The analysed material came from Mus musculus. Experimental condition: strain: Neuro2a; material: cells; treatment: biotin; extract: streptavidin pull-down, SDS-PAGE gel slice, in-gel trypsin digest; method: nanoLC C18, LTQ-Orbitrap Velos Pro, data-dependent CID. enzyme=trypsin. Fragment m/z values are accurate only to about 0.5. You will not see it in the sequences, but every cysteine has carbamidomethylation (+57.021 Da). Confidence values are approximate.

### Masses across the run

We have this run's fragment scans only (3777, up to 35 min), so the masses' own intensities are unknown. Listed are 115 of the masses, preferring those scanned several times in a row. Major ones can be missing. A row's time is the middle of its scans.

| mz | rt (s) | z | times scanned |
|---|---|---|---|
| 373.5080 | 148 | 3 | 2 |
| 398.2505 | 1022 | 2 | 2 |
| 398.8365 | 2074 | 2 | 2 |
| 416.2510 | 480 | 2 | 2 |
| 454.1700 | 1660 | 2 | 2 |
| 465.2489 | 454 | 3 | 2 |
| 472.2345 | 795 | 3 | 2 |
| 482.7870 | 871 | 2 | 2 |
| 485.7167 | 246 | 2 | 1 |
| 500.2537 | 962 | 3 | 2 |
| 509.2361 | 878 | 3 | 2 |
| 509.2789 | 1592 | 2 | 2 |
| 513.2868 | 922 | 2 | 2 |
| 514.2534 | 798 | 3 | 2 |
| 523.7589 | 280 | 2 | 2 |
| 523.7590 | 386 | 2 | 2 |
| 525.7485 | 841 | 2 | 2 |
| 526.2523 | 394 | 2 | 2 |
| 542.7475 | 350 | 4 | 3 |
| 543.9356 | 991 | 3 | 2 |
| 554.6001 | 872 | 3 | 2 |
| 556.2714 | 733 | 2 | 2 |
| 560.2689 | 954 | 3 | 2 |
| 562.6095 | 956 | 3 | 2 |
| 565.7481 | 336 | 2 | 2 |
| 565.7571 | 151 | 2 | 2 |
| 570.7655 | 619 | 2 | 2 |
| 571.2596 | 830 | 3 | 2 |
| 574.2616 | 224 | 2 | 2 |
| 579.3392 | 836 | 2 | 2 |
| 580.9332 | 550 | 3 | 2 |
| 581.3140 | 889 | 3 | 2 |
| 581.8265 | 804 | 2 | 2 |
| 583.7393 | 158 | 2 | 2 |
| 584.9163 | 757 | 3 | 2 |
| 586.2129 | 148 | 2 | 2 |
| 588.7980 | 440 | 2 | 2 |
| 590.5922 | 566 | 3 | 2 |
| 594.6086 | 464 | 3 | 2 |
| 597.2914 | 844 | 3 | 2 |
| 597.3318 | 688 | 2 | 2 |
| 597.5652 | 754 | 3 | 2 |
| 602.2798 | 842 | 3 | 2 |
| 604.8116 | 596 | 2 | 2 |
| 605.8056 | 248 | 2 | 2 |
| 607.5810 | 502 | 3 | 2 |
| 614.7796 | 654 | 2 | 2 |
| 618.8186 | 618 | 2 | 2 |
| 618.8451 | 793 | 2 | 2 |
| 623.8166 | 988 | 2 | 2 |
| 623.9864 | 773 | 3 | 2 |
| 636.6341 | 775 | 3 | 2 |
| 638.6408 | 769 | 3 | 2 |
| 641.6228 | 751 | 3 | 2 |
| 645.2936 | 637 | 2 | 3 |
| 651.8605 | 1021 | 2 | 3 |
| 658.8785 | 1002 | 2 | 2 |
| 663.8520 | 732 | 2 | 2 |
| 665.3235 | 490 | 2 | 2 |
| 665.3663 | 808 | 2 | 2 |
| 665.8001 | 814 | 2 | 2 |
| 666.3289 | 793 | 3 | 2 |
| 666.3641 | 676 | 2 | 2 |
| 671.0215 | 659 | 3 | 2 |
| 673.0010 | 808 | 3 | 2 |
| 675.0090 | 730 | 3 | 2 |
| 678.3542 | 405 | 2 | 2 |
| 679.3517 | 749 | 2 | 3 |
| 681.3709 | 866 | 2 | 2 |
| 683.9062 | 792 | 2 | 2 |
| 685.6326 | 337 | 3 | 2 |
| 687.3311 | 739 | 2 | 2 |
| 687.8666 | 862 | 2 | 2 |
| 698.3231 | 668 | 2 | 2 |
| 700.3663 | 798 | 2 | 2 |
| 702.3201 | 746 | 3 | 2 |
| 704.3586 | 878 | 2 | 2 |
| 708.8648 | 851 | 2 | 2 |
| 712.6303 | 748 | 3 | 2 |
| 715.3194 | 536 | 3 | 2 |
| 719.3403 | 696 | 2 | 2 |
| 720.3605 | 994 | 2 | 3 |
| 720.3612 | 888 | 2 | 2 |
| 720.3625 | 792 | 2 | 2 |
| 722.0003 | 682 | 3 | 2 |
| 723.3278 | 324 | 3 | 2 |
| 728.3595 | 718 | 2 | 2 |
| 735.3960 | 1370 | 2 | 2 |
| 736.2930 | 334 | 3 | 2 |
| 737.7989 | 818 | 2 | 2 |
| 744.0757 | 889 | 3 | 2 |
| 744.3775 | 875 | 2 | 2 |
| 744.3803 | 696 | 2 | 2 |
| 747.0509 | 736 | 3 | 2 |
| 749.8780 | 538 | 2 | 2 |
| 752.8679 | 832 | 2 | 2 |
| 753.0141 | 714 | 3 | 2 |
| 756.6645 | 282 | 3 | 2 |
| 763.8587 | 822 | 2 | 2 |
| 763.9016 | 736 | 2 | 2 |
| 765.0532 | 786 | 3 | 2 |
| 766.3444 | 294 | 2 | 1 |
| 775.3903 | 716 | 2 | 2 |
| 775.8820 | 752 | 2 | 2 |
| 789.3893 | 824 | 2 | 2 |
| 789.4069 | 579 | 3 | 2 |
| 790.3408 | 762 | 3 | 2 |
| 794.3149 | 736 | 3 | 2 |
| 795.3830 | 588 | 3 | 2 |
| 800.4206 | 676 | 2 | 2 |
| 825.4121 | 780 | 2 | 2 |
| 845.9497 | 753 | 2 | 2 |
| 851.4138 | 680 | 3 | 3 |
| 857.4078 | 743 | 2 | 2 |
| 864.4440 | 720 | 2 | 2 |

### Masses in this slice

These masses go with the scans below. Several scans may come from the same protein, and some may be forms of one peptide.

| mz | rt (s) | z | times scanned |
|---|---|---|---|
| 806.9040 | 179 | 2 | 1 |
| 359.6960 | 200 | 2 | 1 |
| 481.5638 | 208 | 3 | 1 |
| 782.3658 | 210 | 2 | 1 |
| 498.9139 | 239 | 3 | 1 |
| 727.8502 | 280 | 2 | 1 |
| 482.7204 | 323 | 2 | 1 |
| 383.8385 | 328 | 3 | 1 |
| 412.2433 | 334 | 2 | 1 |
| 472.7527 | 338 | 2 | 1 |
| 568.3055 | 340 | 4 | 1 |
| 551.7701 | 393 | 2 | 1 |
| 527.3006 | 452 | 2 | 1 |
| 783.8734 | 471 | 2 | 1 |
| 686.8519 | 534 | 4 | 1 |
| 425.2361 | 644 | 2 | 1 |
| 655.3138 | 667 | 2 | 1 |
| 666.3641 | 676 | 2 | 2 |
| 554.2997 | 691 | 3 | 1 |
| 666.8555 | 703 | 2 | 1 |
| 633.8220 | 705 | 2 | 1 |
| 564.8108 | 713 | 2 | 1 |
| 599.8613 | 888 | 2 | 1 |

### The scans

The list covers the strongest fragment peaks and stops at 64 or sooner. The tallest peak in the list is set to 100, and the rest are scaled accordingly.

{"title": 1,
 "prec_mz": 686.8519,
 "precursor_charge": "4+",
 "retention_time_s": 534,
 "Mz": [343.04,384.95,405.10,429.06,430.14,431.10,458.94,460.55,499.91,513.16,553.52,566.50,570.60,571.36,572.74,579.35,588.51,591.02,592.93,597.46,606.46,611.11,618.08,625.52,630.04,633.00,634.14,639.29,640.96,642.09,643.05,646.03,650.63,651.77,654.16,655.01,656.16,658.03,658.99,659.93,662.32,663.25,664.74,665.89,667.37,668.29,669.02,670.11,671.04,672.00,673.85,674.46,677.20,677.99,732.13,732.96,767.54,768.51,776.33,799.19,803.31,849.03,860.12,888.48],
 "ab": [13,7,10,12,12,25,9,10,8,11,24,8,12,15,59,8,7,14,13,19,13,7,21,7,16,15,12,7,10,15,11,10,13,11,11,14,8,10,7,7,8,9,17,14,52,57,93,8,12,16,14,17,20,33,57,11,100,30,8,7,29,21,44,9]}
Ranked matches: {"AENKPGDENANAAEVEPEAPLVVRPK": "strong, 90%"}
Protein: G-protein coupled receptor-associated sorting protein 1 (Gprasp1, Q5U4C1)
Fragment annotation: 579.35 is b(6)-H2O+; 606.46 is b(12)++; 642.09 is b(13)++; 667.37 is y(12)++; 732.13 is y(13)++; 767.54 is y(14)++; 860.12 is y(16)++

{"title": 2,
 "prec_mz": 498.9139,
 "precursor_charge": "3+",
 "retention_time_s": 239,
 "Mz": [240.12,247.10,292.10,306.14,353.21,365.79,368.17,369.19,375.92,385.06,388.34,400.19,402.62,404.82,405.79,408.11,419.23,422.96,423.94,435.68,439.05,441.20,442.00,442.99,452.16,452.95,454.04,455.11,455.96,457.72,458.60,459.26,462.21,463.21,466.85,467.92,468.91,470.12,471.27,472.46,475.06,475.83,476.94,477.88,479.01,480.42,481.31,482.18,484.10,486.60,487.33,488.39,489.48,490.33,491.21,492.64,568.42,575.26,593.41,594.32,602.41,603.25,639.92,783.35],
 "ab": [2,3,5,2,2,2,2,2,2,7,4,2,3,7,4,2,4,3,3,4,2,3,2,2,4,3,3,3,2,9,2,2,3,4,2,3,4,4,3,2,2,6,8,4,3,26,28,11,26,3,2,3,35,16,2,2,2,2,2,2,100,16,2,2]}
Ranked matches: {"YKPMAEAEDANKK": "strong, 90%"}
Protein: G-protein coupled receptor-associated sorting protein 1 (Gprasp1, Q5U4C1)
Fragment annotation: 292.10 is b(2)+; 575.26 is y(5)+; 602.41 is y(11)++

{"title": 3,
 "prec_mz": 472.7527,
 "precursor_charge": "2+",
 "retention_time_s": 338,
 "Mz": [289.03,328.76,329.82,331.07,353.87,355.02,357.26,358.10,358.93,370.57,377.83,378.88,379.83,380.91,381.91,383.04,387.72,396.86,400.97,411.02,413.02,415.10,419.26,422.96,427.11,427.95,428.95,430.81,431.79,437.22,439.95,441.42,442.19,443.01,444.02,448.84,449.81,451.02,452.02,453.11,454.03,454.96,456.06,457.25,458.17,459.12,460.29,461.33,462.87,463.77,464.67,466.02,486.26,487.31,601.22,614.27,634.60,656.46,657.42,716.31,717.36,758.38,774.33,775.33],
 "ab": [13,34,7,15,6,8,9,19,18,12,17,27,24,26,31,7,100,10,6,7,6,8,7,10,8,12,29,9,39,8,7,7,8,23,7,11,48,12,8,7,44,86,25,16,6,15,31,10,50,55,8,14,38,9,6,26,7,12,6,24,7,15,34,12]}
Ranked matches: {"AVCQPTLR": "strong, 95%"}
Protein: Protein WWC2 (Wwc2, Q6NXJ0)
Fragment annotation: 331.07 is b(3)+; 387.72 is y(6)++; 437.22 is y(7)++; 442.19 is b(4)-NH3+; 459.12 is b(4)+; 463.77 is precursor-H2O++; 486.26 is y(4)+; 487.31 is y(4)+ isotope; 614.27 is y(5)+; 774.33 is y(6)+; 775.33 is y(6)+ isotope

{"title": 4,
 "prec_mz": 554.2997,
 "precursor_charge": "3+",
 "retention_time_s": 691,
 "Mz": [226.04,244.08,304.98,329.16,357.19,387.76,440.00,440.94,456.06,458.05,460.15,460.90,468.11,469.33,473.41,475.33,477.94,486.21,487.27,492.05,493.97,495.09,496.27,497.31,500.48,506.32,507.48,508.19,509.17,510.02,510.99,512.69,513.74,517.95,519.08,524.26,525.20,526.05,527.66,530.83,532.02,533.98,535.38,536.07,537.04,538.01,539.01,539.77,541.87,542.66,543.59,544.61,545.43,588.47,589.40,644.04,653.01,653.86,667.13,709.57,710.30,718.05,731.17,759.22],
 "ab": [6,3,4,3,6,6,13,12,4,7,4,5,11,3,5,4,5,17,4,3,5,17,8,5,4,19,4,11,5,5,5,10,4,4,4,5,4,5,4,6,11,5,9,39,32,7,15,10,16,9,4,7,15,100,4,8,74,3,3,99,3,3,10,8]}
Ranked matches: no reliable match

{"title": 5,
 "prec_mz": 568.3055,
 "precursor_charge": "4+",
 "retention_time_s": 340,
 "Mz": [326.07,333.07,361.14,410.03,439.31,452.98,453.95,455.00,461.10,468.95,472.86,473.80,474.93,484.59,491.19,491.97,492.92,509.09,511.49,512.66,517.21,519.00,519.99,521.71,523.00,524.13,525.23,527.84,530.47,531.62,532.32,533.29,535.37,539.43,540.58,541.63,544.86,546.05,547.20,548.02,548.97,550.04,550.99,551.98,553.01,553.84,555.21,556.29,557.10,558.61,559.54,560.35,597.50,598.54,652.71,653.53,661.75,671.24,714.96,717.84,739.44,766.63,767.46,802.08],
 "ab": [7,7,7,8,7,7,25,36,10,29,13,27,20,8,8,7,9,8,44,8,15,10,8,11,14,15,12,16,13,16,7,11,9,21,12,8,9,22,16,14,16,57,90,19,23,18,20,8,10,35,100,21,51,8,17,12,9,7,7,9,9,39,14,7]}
Ranked matches: {"KVDHTSAPLQPQHQSVITQR": "very strong, 99%"}
Protein: Zinc finger protein 608 (Znf608, Q56A10)
Fragment annotation: 511.49 is y(13)+++; 517.21 is y(4)+; 539.43 is b(10)++; 597.50 is y(10)++; 717.84 is y(12)++; 739.44 is b(7)+; 766.63 is y(13)++; 802.08 is y(14)++

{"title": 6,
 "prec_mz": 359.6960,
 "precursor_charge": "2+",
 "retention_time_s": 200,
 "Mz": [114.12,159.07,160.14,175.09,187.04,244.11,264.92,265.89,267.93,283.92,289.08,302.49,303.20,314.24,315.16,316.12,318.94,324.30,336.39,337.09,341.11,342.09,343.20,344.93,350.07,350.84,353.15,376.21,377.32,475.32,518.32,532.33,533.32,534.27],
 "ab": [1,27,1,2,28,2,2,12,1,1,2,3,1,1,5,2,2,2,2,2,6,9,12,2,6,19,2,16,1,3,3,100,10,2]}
Ranked matches: {"SVGVSNR": "very strong, 99%"}
Protein: GRB10-interacting GYF protein 2 (Gigyf2, Q6Y7W8)
Fragment annotation: 159.07 is a(2)+; 175.09 is y(1)+; 187.04 is b(2)+; 315.16 is a(4)+; 343.20 is b(4)+; 350.84 is precursor-H2O++; 376.21 is y(3)+; 377.32 is y(3)+ isotope; 475.32 is y(4)+; 532.33 is y(5)+; 533.32 is y(5)+ isotope

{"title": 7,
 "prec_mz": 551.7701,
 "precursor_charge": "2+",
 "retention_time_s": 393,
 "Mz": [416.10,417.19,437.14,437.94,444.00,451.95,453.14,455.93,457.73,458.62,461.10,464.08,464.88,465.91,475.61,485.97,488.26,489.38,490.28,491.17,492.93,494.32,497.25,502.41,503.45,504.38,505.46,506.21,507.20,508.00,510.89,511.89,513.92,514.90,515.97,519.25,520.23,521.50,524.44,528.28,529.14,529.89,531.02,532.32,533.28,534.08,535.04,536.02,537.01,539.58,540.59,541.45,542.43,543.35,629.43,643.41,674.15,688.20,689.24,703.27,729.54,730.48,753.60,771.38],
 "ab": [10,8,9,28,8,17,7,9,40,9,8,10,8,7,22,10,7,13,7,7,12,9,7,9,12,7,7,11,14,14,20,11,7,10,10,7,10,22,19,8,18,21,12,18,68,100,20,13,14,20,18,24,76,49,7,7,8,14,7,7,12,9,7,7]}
Ranked matches: not identified

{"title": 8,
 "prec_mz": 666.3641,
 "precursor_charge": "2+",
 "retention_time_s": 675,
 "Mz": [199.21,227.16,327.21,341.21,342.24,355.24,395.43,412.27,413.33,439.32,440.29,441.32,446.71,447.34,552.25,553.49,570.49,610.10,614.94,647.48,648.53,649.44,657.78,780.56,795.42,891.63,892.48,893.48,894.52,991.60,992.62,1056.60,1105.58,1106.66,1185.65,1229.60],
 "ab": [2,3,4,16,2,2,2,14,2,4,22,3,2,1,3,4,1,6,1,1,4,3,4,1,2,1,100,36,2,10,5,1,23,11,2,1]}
Ranked matches: {"ILNVPQDLYEK": "very strong, 99%"}
Protein: Acetyl-CoA carboxylase 1 (Acaca, Q5SWU9)
Fragment annotation: 199.21 is a(2)+; 227.16 is b(2)+; 341.21 is b(3)+; 412.27 is a(4)+; 439.32 is y(3)+; 440.29 is b(4)+; 441.32 is b(4)+ isotope; 446.71 is y(7)++; 552.25 is y(4)+; 553.49 is y(9)++; 610.10 is y(10)++; 648.53 is b(6)-NH3+; 892.48 is y(7)+; 991.60 is y(8)+; 992.62 is y(8)+ isotope; 1056.60 is b(9)+; 1105.58 is y(9)+; 1106.66 is y(9)+ isotope; 1185.65 is b(10)+

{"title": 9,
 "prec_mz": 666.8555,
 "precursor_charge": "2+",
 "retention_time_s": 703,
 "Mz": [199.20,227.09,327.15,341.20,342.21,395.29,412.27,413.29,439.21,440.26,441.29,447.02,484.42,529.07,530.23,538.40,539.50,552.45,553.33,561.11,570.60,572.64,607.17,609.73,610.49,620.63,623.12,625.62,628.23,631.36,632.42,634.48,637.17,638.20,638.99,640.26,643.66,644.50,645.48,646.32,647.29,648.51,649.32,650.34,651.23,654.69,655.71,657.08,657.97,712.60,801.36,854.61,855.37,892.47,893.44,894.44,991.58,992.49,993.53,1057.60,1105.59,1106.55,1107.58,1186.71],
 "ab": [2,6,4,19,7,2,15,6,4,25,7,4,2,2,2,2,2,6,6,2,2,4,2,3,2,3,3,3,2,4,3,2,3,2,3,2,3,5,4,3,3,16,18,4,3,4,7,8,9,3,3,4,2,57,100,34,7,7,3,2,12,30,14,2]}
Against scan 8, this peptide measures about 0.98 Da heavier. Shared peaks include scan 8's b(2)+, y(3)+, y(4)+, y(7)+ and y(8)+.
Ranked matches: {"ILN(deam)VPQDLYEK": "weak, 55%", "ILNVPQ(deam)DLYEK": "very weak, 35%"}
Protein: Acetyl-CoA carboxylase 1 (Acaca, Q5SWU9)
Fragment annotation (top candidate): 199.20 is a(2)+; 227.09 is b(2)+; 342.21 is b(3)+; 439.21 is y(3)+; 441.29 is b(4)+; 538.40 is b(5)+; 552.45 is y(4)+; 648.51 is b(6)-H2O+; 649.32 is y(5)-H2O+ or b(6)-NH3+; 657.97 is precursor-H2O++; 892.47 is y(7)+; 991.58 is y(8)+; 1057.60 is b(9)+; 1106.55 is y(9)+; 1107.58 is y(9)+ isotope; 1186.71 is b(10)+

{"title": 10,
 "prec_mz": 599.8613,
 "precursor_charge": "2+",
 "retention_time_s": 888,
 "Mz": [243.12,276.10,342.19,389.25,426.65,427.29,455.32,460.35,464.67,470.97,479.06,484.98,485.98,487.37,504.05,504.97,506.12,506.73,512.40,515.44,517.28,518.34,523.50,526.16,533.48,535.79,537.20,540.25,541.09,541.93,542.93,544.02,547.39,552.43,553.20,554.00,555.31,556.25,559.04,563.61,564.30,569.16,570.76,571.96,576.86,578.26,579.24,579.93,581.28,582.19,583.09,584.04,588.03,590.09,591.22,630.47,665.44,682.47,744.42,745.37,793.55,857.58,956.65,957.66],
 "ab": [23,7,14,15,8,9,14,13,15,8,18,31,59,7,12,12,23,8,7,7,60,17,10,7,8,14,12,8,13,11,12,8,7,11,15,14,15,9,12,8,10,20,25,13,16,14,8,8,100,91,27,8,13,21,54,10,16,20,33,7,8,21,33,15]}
Ranked matches: {"LEVLNLGALTR": "very strong, 99%"}
Protein: PH domain leucine-rich repeat-containing protein phosphatase 2 (Phlpp2, Q8BXA7)
Fragment annotation: 243.12 is b(2)+; 276.10 is y(2)+; 342.19 is b(3)+; 389.25 is y(3)+; 427.29 is a(4)+; 455.32 is b(4)+; 460.35 is y(4)+; 517.28 is y(5)+; 518.34 is y(5)+ isotope; 591.22 is precursor-H2O++; 630.47 is y(6)+; 665.44 is b(6)-NH3+; 682.47 is b(6)+; 744.42 is y(7)+; 745.37 is y(7)+ isotope; 793.55 is b(8)-NH3+; 857.58 is y(8)+; 956.65 is y(9)+; 957.66 is y(9)+ isotope

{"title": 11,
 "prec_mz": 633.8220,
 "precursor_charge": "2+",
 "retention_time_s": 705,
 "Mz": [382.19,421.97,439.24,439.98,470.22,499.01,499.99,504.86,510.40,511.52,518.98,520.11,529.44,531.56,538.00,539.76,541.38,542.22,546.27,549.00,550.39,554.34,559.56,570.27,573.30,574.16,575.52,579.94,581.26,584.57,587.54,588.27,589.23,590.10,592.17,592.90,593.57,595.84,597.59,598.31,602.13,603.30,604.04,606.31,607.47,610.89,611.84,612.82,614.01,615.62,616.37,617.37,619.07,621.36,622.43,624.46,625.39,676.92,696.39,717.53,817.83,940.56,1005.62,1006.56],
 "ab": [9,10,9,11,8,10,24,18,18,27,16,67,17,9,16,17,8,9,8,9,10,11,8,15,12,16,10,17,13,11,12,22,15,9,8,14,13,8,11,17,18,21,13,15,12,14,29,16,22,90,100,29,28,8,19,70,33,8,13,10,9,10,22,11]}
Ranked matches: {"(pyro)-QGFAYSTATIPK": "weak, 60%"}
Protein: a variant or close relative of Sickle tail protein (Skt, A2AQ25), if the peptide is right
Fragment annotation: 529.44 is y(5)+; 624.46 is precursor-H2O++; 717.53 is y(7)+

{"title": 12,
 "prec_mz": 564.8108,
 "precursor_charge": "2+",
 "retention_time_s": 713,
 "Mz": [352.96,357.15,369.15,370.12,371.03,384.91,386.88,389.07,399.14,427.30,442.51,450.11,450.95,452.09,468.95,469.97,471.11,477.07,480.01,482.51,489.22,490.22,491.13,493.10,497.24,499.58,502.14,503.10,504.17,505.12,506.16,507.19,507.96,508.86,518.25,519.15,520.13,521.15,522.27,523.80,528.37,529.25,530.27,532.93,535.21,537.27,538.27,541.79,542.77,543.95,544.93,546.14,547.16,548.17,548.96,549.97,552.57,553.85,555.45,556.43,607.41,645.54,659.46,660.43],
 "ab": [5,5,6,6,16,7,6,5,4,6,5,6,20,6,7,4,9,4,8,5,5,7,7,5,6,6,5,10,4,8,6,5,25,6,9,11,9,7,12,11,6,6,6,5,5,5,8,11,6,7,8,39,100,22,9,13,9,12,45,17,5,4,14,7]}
Ranked matches: {"GIDAIHSIFR": "strong, 90%"}
Protein: Bridge-like lipid transfer protein family member 3B (Bltp3b, A2RSJ4)
Fragment annotation: 357.15 is b(4)+; 480.01 is y(8)++; 522.27 is y(4)+; 555.45 is precursor-H2O++; 607.41 is b(6)+; 659.46 is y(5)+; 660.43 is y(5)+ isotope

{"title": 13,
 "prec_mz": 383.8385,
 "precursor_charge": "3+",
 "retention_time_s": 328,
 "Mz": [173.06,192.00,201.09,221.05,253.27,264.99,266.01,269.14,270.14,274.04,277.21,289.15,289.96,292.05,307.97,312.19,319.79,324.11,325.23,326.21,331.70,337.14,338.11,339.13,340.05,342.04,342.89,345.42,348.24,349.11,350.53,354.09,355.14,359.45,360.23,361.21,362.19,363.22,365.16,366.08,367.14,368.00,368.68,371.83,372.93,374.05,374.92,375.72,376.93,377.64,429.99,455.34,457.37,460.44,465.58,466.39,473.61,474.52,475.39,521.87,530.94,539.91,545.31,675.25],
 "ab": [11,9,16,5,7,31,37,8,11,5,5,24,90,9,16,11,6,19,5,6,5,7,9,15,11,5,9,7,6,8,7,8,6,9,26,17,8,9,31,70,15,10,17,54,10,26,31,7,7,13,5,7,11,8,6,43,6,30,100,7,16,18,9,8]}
Ranked matches: {"DDQDEVSSVR": "strong, 85%"}
Protein: La ribonucleoprotein 1B (Larp1b, F6U5V1)
Fragment annotation: 460.44 is y(8)++

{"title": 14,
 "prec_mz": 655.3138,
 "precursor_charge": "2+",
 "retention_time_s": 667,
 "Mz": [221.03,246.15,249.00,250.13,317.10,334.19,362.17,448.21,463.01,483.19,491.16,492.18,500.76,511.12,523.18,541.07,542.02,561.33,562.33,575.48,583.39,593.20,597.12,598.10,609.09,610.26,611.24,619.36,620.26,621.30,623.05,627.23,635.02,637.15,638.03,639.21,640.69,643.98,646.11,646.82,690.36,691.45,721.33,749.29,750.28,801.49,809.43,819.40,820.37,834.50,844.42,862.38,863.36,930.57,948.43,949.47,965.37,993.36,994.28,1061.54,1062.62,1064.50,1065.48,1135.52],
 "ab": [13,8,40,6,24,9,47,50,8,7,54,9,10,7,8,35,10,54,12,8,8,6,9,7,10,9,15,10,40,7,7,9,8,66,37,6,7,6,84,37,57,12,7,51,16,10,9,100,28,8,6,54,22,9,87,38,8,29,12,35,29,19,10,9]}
Ranked matches: {"(pyro)-QHLEEELMAAR": "very strong, 99%"}
Protein: Protein WWC2 (Wwc2, Q6NXJ0)
Fragment annotation: 221.03 is a(2)+; 246.15 is y(2)+; 249.00 is b(2)+; 317.10 is y(3)+; 334.19 is a(3)+; 362.17 is b(3)+; 448.21 is y(4)+; 491.16 is b(4)+; 492.18 is b(4)+ isotope; 561.33 is y(5)+; 562.33 is y(5)+ isotope; 620.26 is b(5)+; 621.30 is b(5)+ isotope; 646.11 is precursor-H2O++; 690.36 is y(6)+; 691.45 is y(6)+ isotope; 721.33 is a(6)+; 749.29 is b(6)+; 750.28 is b(6)+ isotope; 819.40 is y(7)+; 820.37 is y(7)+ isotope; 844.42 is b(7)-H2O+; 862.38 is b(7)+; 863.36 is b(7)+ isotope; 948.43 is y(8)+; 949.47 is y(8)+ isotope; 965.37 is a(8)+; 993.36 is b(8)+; 994.28 is b(8)+ isotope; 1061.54 is y(9)+; 1062.62 is y(9)+ isotope; 1064.50 is b(9)+; 1065.48 is b(9)+ isotope; 1135.52 is b(10)+

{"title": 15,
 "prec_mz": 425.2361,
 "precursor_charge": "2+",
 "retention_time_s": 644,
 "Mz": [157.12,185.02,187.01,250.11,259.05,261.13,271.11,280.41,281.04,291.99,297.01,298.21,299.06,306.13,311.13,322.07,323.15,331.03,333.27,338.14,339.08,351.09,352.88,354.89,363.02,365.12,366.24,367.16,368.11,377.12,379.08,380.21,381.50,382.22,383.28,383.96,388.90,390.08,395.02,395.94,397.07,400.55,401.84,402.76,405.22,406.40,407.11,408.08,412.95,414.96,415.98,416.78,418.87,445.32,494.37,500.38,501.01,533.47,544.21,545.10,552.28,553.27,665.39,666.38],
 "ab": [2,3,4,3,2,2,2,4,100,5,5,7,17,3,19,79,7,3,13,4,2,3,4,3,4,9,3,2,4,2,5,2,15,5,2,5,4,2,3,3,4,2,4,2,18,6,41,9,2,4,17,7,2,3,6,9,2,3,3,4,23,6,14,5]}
Ranked matches: {"SPIFVMR": "strong, 95%"}
Protein: Acetyl-CoA carboxylase 1 (Acaca, Q5SWU9)
Fragment annotation: 185.02 is b(2)+; 298.21 is b(3)+; 306.13 is y(2)+; 333.27 is y(5)++; 405.22 is y(3)+; 406.40 is y(3)+ isotope; 415.98 is precursor-H2O++; 445.32 is b(4)+; 552.28 is y(4)+; 553.27 is y(4)+ isotope; 665.39 is y(5)+; 666.38 is y(5)+ isotope

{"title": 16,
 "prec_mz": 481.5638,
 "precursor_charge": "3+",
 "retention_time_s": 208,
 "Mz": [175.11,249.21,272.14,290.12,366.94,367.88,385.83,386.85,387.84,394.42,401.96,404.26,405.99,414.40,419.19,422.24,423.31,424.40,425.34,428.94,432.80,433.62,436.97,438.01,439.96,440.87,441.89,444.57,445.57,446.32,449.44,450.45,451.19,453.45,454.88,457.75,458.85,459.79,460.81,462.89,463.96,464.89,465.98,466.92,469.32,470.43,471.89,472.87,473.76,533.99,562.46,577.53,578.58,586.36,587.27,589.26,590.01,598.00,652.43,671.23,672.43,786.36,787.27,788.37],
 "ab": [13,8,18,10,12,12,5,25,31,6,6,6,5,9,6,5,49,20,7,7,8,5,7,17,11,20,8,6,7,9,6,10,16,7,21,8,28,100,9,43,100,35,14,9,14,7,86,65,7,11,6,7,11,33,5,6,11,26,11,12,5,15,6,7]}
Ranked matches: {"(pyro)-QHQEGRPEPEPR": "strong, 95%"}
Protein: PH domain leucine-rich repeat-containing protein phosphatase 2 (Phlpp2, Q8BXA7)
Fragment annotation: 175.11 is y(1)+; 249.21 is b(2)+; 272.14 is y(2)+; 440.87 is y(7)++; 469.32 is y(8)++; 533.99 is y(9)++; 586.36 is b(10)++; 598.00 is y(10)++

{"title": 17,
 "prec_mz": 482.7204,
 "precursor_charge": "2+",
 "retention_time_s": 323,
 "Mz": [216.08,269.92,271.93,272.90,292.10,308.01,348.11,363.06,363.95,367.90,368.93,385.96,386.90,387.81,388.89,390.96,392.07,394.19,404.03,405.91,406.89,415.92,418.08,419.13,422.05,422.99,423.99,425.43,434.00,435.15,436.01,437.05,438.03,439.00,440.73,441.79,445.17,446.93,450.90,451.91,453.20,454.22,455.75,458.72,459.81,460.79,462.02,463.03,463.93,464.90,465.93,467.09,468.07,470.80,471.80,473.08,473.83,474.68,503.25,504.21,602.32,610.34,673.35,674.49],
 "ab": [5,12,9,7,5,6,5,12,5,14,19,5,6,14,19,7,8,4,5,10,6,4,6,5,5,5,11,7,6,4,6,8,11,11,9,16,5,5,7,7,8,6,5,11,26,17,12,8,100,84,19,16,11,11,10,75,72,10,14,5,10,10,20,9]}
Ranked matches: {"CMAVVNDR": "strong, 95%"}
Protein: C-Jun-amino-terminal kinase-interacting protein 3 (Mapk8ip3, Q9ESN9)
Fragment annotation: 292.10 is b(2)+; 363.06 is b(3)+; 404.03 is y(3)+; 503.25 is y(4)+; 504.21 is y(4)+ isotope; 602.32 is y(5)+; 673.35 is y(6)+; 674.49 is y(6)+ isotope

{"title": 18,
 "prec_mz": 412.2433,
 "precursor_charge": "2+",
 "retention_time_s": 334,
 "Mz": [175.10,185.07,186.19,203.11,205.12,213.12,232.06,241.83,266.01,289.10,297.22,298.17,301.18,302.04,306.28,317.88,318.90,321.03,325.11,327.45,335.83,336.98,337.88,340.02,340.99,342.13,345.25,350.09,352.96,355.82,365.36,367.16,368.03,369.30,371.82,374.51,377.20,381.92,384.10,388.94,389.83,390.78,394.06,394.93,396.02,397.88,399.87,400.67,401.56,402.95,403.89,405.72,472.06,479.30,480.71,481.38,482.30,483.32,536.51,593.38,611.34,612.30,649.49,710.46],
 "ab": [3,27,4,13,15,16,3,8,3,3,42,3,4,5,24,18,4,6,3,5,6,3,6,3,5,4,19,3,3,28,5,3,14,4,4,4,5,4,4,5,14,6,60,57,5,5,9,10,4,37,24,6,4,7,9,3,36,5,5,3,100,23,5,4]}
Ranked matches: {"LVEHGIR": "very strong, 99%"}
Protein: Acetyl-CoA carboxylase 1 (Acaca, Q5SWU9)
Fragment annotation: 175.10 is y(1)+; 185.07 is a(2)+; 213.12 is b(2)+; 241.83 is y(4)++; 297.22 is y(5)-H2O++; 306.28 is y(5)++; 345.25 is y(3)+; 355.82 is y(6)++; 402.95 is precursor-H2O++; 479.30 is b(4)+; 482.30 is y(4)+; 483.32 is y(4)+ isotope; 593.38 is y(5)-H2O+; 611.34 is y(5)+; 612.30 is y(5)+ isotope; 649.49 is b(6)+; 710.46 is y(6)+

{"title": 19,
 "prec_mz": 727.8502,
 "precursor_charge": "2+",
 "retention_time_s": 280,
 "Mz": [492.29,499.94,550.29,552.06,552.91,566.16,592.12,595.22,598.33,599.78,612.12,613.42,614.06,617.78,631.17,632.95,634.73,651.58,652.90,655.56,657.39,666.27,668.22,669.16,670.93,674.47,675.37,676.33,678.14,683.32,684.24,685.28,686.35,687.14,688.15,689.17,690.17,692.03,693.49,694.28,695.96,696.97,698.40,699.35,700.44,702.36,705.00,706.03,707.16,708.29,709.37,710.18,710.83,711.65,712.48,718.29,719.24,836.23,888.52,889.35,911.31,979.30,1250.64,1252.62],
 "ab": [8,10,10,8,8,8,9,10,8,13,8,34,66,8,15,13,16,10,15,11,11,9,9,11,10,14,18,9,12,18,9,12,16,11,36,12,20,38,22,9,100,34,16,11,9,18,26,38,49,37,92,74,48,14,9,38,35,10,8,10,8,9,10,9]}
Ranked matches: none found

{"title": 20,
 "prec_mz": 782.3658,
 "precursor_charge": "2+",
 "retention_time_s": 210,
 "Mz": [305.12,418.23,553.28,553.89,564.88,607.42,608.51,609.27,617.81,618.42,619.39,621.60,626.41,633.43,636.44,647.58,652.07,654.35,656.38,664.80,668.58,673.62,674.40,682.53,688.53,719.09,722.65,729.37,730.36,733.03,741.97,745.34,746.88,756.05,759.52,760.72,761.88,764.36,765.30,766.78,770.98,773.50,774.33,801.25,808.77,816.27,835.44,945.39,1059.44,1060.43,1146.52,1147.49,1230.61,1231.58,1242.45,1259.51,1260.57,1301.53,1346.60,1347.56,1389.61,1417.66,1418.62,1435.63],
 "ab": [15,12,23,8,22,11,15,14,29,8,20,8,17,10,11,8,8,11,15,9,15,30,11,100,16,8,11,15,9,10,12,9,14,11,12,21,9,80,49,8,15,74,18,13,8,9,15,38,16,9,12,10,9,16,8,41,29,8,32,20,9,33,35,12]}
Ranked matches: {"AEEENRSENSLSAK": "very strong, 99%"}
Protein: GRB10-interacting GYF protein 2 (Gigyf2, Q6Y7W8)
Fragment annotation: 305.12 is y(3)+; 418.23 is y(4)+; 553.28 is y(10)++; 617.81 is y(11)++; 619.39 is y(6)+; 682.53 is y(12)++; 729.37 is b(6)+; 746.88 is y(13)++; 773.50 is precursor-H2O++; 816.27 is b(7)+; 835.44 is y(8)+; 945.39 is b(8)+; 1059.44 is b(9)+; 1060.43 is b(9)+ isotope; 1146.52 is b(10)+; 1147.49 is b(10)+ isotope; 1231.58 is a(11)+; 1242.45 is b(11)-NH3+; 1259.51 is b(11)+; 1260.57 is b(11)+ isotope; 1346.60 is b(12)+; 1347.56 is b(12)+ isotope; 1389.61 is a(13)+; 1417.66 is b(13)+; 1418.62 is b(13)+ isotope

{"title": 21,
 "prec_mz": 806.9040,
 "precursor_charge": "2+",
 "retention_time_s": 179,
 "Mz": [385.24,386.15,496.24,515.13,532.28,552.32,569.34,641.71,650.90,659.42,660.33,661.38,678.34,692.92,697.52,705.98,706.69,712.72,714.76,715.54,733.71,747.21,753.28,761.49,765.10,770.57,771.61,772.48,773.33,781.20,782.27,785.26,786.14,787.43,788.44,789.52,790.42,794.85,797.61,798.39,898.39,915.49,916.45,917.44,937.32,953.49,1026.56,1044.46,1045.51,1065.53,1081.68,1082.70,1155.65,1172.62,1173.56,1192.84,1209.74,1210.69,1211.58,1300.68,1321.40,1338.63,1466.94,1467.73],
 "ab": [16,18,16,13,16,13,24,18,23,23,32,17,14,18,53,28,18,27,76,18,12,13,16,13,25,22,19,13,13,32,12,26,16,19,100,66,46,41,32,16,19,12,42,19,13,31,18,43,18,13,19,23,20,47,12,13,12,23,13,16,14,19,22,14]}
Ranked matches: {"ALQQQQQQQQ(deam)QQK": "weak, 45%", "ALQQQQQQQQQ(deam)QK": "very weak, 30%", "ALQQQQQQQ(deam)QQQK": "very weak, 10%", "ALQQQQQQQQQQ(deam)K": "very weak, 5%"}
Protein: GRB10-interacting GYF protein 2 (Gigyf2, Q6Y7W8)
Fragment annotation (top candidate): 385.24 is y(3)-H2O+; 532.28 is y(4)+; 552.32 is b(5)-NH3+; 569.34 is b(5)+; 650.90 is y(10)++; 660.33 is y(5)+; 661.38 is y(5)+ isotope; 697.52 is b(6)+; 714.76 is y(11)++; 788.44 is y(6)+; 789.52 is y(6)+ isotope; 797.61 is precursor-H2O++; 916.45 is y(7)+; 917.44 is y(7)+ isotope; 953.49 is b(8)+; 1044.46 is y(8)+; 1045.51 is y(8)+ isotope; 1081.68 is b(9)+; 1172.62 is y(9)+; 1173.56 is y(9)+ isotope; 1210.69 is b(10)+; 1211.58 is b(10)+ isotope; 1300.68 is y(10)+; 1338.63 is b(11)+

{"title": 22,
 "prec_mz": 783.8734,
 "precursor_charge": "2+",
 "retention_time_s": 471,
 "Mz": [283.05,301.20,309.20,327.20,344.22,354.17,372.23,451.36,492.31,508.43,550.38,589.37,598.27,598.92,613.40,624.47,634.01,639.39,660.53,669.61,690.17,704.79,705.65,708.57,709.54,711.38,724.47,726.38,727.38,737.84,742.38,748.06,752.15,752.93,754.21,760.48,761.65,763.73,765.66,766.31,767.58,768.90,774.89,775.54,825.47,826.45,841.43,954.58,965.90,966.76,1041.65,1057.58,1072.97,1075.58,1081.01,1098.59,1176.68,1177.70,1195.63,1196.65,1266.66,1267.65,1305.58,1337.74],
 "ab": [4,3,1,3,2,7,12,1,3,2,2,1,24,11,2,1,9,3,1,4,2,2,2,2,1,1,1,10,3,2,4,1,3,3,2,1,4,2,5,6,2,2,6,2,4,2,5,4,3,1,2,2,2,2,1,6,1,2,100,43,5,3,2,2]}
Ranked matches: {"SAAAAPGSEVSFTESR": "very strong, 99%"}
Protein: Zinc finger protein 608 (Znf608, Q56A10)
Fragment annotation: 283.05 is b(4)-H2O+; 301.20 is b(4)+; 354.17 is b(5)-H2O+; 372.23 is b(5)+; 492.31 is y(4)+; 598.27 is y(11)++; 613.40 is b(8)+; 634.01 is y(12)++; 639.39 is y(5)+; 669.61 is y(13)++; 704.79 is y(14)++; 726.38 is y(6)+; 727.38 is y(6)+ isotope; 742.38 is b(9)+; 774.89 is precursor-H2O++; 825.47 is y(7)+; 826.45 is y(7)+ isotope; 841.43 is b(10)+; 954.58 is y(8)+; 1041.65 is y(9)+; 1057.58 is b(12)-H2O+; 1075.58 is b(12)+; 1098.59 is y(10)+; 1177.70 is y(11)-H2O+; 1195.63 is y(11)+; 1196.65 is y(11)+ isotope; 1266.66 is y(12)+; 1267.65 is y(12)+ isotope

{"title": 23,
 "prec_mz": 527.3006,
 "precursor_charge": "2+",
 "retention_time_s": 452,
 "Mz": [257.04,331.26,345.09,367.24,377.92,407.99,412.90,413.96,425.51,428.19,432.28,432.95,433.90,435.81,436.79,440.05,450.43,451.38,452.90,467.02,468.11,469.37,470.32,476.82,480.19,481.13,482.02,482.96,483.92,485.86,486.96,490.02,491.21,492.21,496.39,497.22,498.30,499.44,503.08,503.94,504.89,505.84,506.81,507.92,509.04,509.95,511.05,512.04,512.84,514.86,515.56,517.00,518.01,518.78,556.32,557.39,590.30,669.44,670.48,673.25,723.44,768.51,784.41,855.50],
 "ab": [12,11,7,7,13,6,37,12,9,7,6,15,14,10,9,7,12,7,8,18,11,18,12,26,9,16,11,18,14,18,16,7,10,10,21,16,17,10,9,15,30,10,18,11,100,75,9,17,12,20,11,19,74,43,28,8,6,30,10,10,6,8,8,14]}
Ranked matches: {"TPSVLPQPSK": "very strong, 99%"}
Protein: Bridge-like lipid transfer protein family member 3B (Bltp3b, A2RSJ4)
Fragment annotation: 331.26 is y(3)+; 367.24 is b(4)-H2O+; 428.19 is y(8)++; 476.82 is y(9)++; 498.30 is b(5)+; 518.01 is precursor-H2O++; 556.32 is y(5)+; 557.39 is y(5)+ isotope; 669.44 is y(6)+; 670.48 is y(6)+ isotope; 723.44 is b(7)+; 768.51 is y(7)+; 855.50 is y(8)+

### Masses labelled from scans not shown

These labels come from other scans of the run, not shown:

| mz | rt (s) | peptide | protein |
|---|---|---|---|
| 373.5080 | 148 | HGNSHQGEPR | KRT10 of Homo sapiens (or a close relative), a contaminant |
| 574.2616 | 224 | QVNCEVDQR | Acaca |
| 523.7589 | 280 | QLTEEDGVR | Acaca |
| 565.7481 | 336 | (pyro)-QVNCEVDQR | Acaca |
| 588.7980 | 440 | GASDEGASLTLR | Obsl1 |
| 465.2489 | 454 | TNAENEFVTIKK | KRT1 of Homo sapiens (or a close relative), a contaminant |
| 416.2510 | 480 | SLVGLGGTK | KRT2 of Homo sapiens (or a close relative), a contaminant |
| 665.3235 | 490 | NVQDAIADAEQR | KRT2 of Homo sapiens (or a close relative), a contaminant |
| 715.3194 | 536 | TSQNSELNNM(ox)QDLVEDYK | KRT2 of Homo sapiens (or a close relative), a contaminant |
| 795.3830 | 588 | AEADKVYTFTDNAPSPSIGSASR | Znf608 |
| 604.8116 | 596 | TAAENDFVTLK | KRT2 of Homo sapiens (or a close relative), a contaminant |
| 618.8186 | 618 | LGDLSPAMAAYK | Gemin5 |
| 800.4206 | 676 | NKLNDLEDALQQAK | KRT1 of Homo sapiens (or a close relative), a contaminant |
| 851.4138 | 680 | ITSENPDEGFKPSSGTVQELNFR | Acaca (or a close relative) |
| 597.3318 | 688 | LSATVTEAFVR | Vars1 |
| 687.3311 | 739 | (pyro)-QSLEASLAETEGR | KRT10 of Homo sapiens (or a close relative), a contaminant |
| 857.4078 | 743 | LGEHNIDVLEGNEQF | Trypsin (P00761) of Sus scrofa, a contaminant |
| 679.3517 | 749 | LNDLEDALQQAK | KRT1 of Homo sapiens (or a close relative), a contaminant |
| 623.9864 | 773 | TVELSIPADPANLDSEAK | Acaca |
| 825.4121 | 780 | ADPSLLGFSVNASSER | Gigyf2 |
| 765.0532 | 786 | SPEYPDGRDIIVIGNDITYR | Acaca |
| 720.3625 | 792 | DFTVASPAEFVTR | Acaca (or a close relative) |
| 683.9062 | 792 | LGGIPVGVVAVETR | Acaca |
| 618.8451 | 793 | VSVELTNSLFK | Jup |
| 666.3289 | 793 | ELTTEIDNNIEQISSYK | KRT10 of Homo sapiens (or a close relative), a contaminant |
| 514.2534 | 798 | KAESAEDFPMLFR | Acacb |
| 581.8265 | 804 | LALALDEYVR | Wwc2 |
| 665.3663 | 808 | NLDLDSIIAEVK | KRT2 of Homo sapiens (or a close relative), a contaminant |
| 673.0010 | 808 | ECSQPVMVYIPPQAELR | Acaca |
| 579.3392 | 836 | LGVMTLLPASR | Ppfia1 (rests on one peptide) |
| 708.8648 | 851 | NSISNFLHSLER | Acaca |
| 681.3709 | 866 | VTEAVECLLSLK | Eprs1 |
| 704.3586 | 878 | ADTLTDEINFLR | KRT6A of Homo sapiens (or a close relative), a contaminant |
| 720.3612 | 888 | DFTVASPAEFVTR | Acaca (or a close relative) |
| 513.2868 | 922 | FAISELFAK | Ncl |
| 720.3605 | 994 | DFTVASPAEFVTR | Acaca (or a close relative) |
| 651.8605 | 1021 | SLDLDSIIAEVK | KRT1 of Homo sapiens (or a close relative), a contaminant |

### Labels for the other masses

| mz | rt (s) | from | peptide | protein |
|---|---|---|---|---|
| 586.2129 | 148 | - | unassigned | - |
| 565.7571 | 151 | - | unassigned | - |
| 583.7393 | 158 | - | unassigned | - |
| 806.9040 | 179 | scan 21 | ALQQQQQQQQ(deam)QQK (site uncertain) | Gigyf2 |
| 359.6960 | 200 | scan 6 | SVGVSNR | Gigyf2 |
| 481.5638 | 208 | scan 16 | (pyro)-QHQEGRPEPEPR | Phlpp2 |
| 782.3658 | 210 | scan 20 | AEEENRSENSLSAK | Gigyf2 |
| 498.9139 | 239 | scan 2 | YKPMAEAEDANKK | Gprasp1 |
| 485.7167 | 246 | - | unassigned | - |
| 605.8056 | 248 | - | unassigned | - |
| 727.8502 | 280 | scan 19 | unassigned | - |
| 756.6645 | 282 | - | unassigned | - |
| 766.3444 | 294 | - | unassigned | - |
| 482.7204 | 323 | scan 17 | CMAVVNDR | Mapk8ip3 |
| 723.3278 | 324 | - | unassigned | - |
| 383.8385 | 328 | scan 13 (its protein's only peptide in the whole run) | DDQDEVSSVR | Larp1b (rests on one peptide) |
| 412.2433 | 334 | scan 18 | LVEHGIR | Acaca |
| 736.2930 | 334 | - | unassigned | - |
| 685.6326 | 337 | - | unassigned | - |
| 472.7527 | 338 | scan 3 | AVCQPTLR | Wwc2 |
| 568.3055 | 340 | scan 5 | KVDHTSAPLQPQHQSVITQR | Znf608 |
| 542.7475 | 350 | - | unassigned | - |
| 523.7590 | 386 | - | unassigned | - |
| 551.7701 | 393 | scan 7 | unassigned | - |
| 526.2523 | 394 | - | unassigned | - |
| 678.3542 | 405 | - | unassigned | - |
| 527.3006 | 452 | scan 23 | TPSVLPQPSK | Bltp3b |
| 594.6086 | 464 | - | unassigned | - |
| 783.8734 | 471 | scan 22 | SAAAAPGSEVSFTESR | Znf608 |
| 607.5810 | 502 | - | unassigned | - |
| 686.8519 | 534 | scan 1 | AENKPGDENANAAEVEPEAPLVVRPK | Gprasp1 |
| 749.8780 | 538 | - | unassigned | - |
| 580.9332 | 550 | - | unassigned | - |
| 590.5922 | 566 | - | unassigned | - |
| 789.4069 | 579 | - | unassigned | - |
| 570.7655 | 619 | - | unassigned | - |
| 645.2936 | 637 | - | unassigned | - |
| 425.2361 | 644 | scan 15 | SPIFVMR | Acaca |
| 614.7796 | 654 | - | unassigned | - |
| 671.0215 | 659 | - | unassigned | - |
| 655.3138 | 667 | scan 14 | (pyro)-QHLEEELMAAR | Wwc2 |
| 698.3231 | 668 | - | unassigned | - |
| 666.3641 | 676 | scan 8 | ILNVPQDLYEK | Acaca |
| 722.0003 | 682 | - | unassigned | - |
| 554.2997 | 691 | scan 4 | unassigned | - |
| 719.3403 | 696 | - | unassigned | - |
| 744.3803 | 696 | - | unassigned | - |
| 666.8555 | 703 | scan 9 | ILN(deam)VPQDLYEK (site uncertain) | Acaca |
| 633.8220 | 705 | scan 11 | (pyro)-QGFAYSTATIPK (uncertain) | a variant or close relative of Skt, if the peptide is right |
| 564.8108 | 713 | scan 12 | GIDAIHSIFR | Bltp3b |
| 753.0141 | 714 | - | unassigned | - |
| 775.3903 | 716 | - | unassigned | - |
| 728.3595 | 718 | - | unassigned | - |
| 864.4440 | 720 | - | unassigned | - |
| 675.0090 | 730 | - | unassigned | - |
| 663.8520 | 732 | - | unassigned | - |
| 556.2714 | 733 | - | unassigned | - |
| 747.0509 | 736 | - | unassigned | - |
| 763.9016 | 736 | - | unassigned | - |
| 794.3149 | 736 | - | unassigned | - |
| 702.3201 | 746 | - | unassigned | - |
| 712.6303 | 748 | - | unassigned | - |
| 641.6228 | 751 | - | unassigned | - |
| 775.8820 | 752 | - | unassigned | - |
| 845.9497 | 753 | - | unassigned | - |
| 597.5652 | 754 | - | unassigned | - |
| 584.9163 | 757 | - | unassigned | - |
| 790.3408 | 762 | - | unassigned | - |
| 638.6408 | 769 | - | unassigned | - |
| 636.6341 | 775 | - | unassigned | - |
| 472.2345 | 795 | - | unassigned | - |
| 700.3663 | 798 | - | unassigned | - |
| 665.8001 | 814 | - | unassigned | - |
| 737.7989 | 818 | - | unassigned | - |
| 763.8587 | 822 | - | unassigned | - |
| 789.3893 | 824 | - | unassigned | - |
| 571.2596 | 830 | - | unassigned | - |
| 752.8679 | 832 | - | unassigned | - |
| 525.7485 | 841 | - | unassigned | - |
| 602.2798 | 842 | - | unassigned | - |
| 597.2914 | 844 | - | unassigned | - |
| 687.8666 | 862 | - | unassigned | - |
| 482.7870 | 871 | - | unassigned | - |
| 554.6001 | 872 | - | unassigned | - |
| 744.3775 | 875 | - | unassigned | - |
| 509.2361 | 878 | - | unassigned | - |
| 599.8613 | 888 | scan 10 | LEVLNLGALTR | Phlpp2 |
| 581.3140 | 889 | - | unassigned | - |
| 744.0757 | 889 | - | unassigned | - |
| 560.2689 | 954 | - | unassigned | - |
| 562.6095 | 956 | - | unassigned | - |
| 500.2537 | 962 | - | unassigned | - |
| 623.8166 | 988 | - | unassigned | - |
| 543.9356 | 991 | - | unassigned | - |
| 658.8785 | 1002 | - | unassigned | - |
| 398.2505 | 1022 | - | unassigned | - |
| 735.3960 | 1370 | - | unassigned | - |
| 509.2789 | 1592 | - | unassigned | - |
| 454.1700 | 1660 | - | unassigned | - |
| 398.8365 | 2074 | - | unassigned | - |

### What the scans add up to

- Scans 1 and 2: 2 peptides of G-protein coupled receptor-associated sorting protein 1 (Gprasp1, Q5U4C1). These scans cover residues 14-39 and 658-670 of its 1347 residues.
- Scans 3 and 14: 2 peptides of Protein WWC2 (Wwc2, Q6NXJ0). These scans cover residues 379-389 and 1043-1050 of its 1187 residues.
- Scans 5 and 22: 2 peptides of Zinc finger protein 608 (Znf608, Q56A10). These scans cover residues 439-454 and 1050-1069 of its 1511 residues.
- Scans 6, 20 and 21: 3 peptides of GRB10-interacting GYF protein 2 (Gigyf2, Q6Y7W8). These scans cover residues 409-422, 975-987 and 1110-1116 of its 1291 residues.
- Scans 8, 9, 15 and 18: 3 peptides of Acetyl-CoA carboxylase 1 (Acaca, Q5SWU9). These scans cover residues 277-287, 343-349 and 1318-1324 of its 2345 residues.
- Scans 10 and 16: 2 peptides of PH domain leucine-rich repeat-containing protein phosphatase 2 (Phlpp2, Q8BXA7). These scans cover residues 400-410 and 1294-1305 of its 1320 residues.
- Scans 12 and 23: 2 peptides of Bridge-like lipid transfer protein family member 3B (Bltp3b, A2RSJ4). These scans cover residues 441-450 and 1038-1047 of its 1457 residues.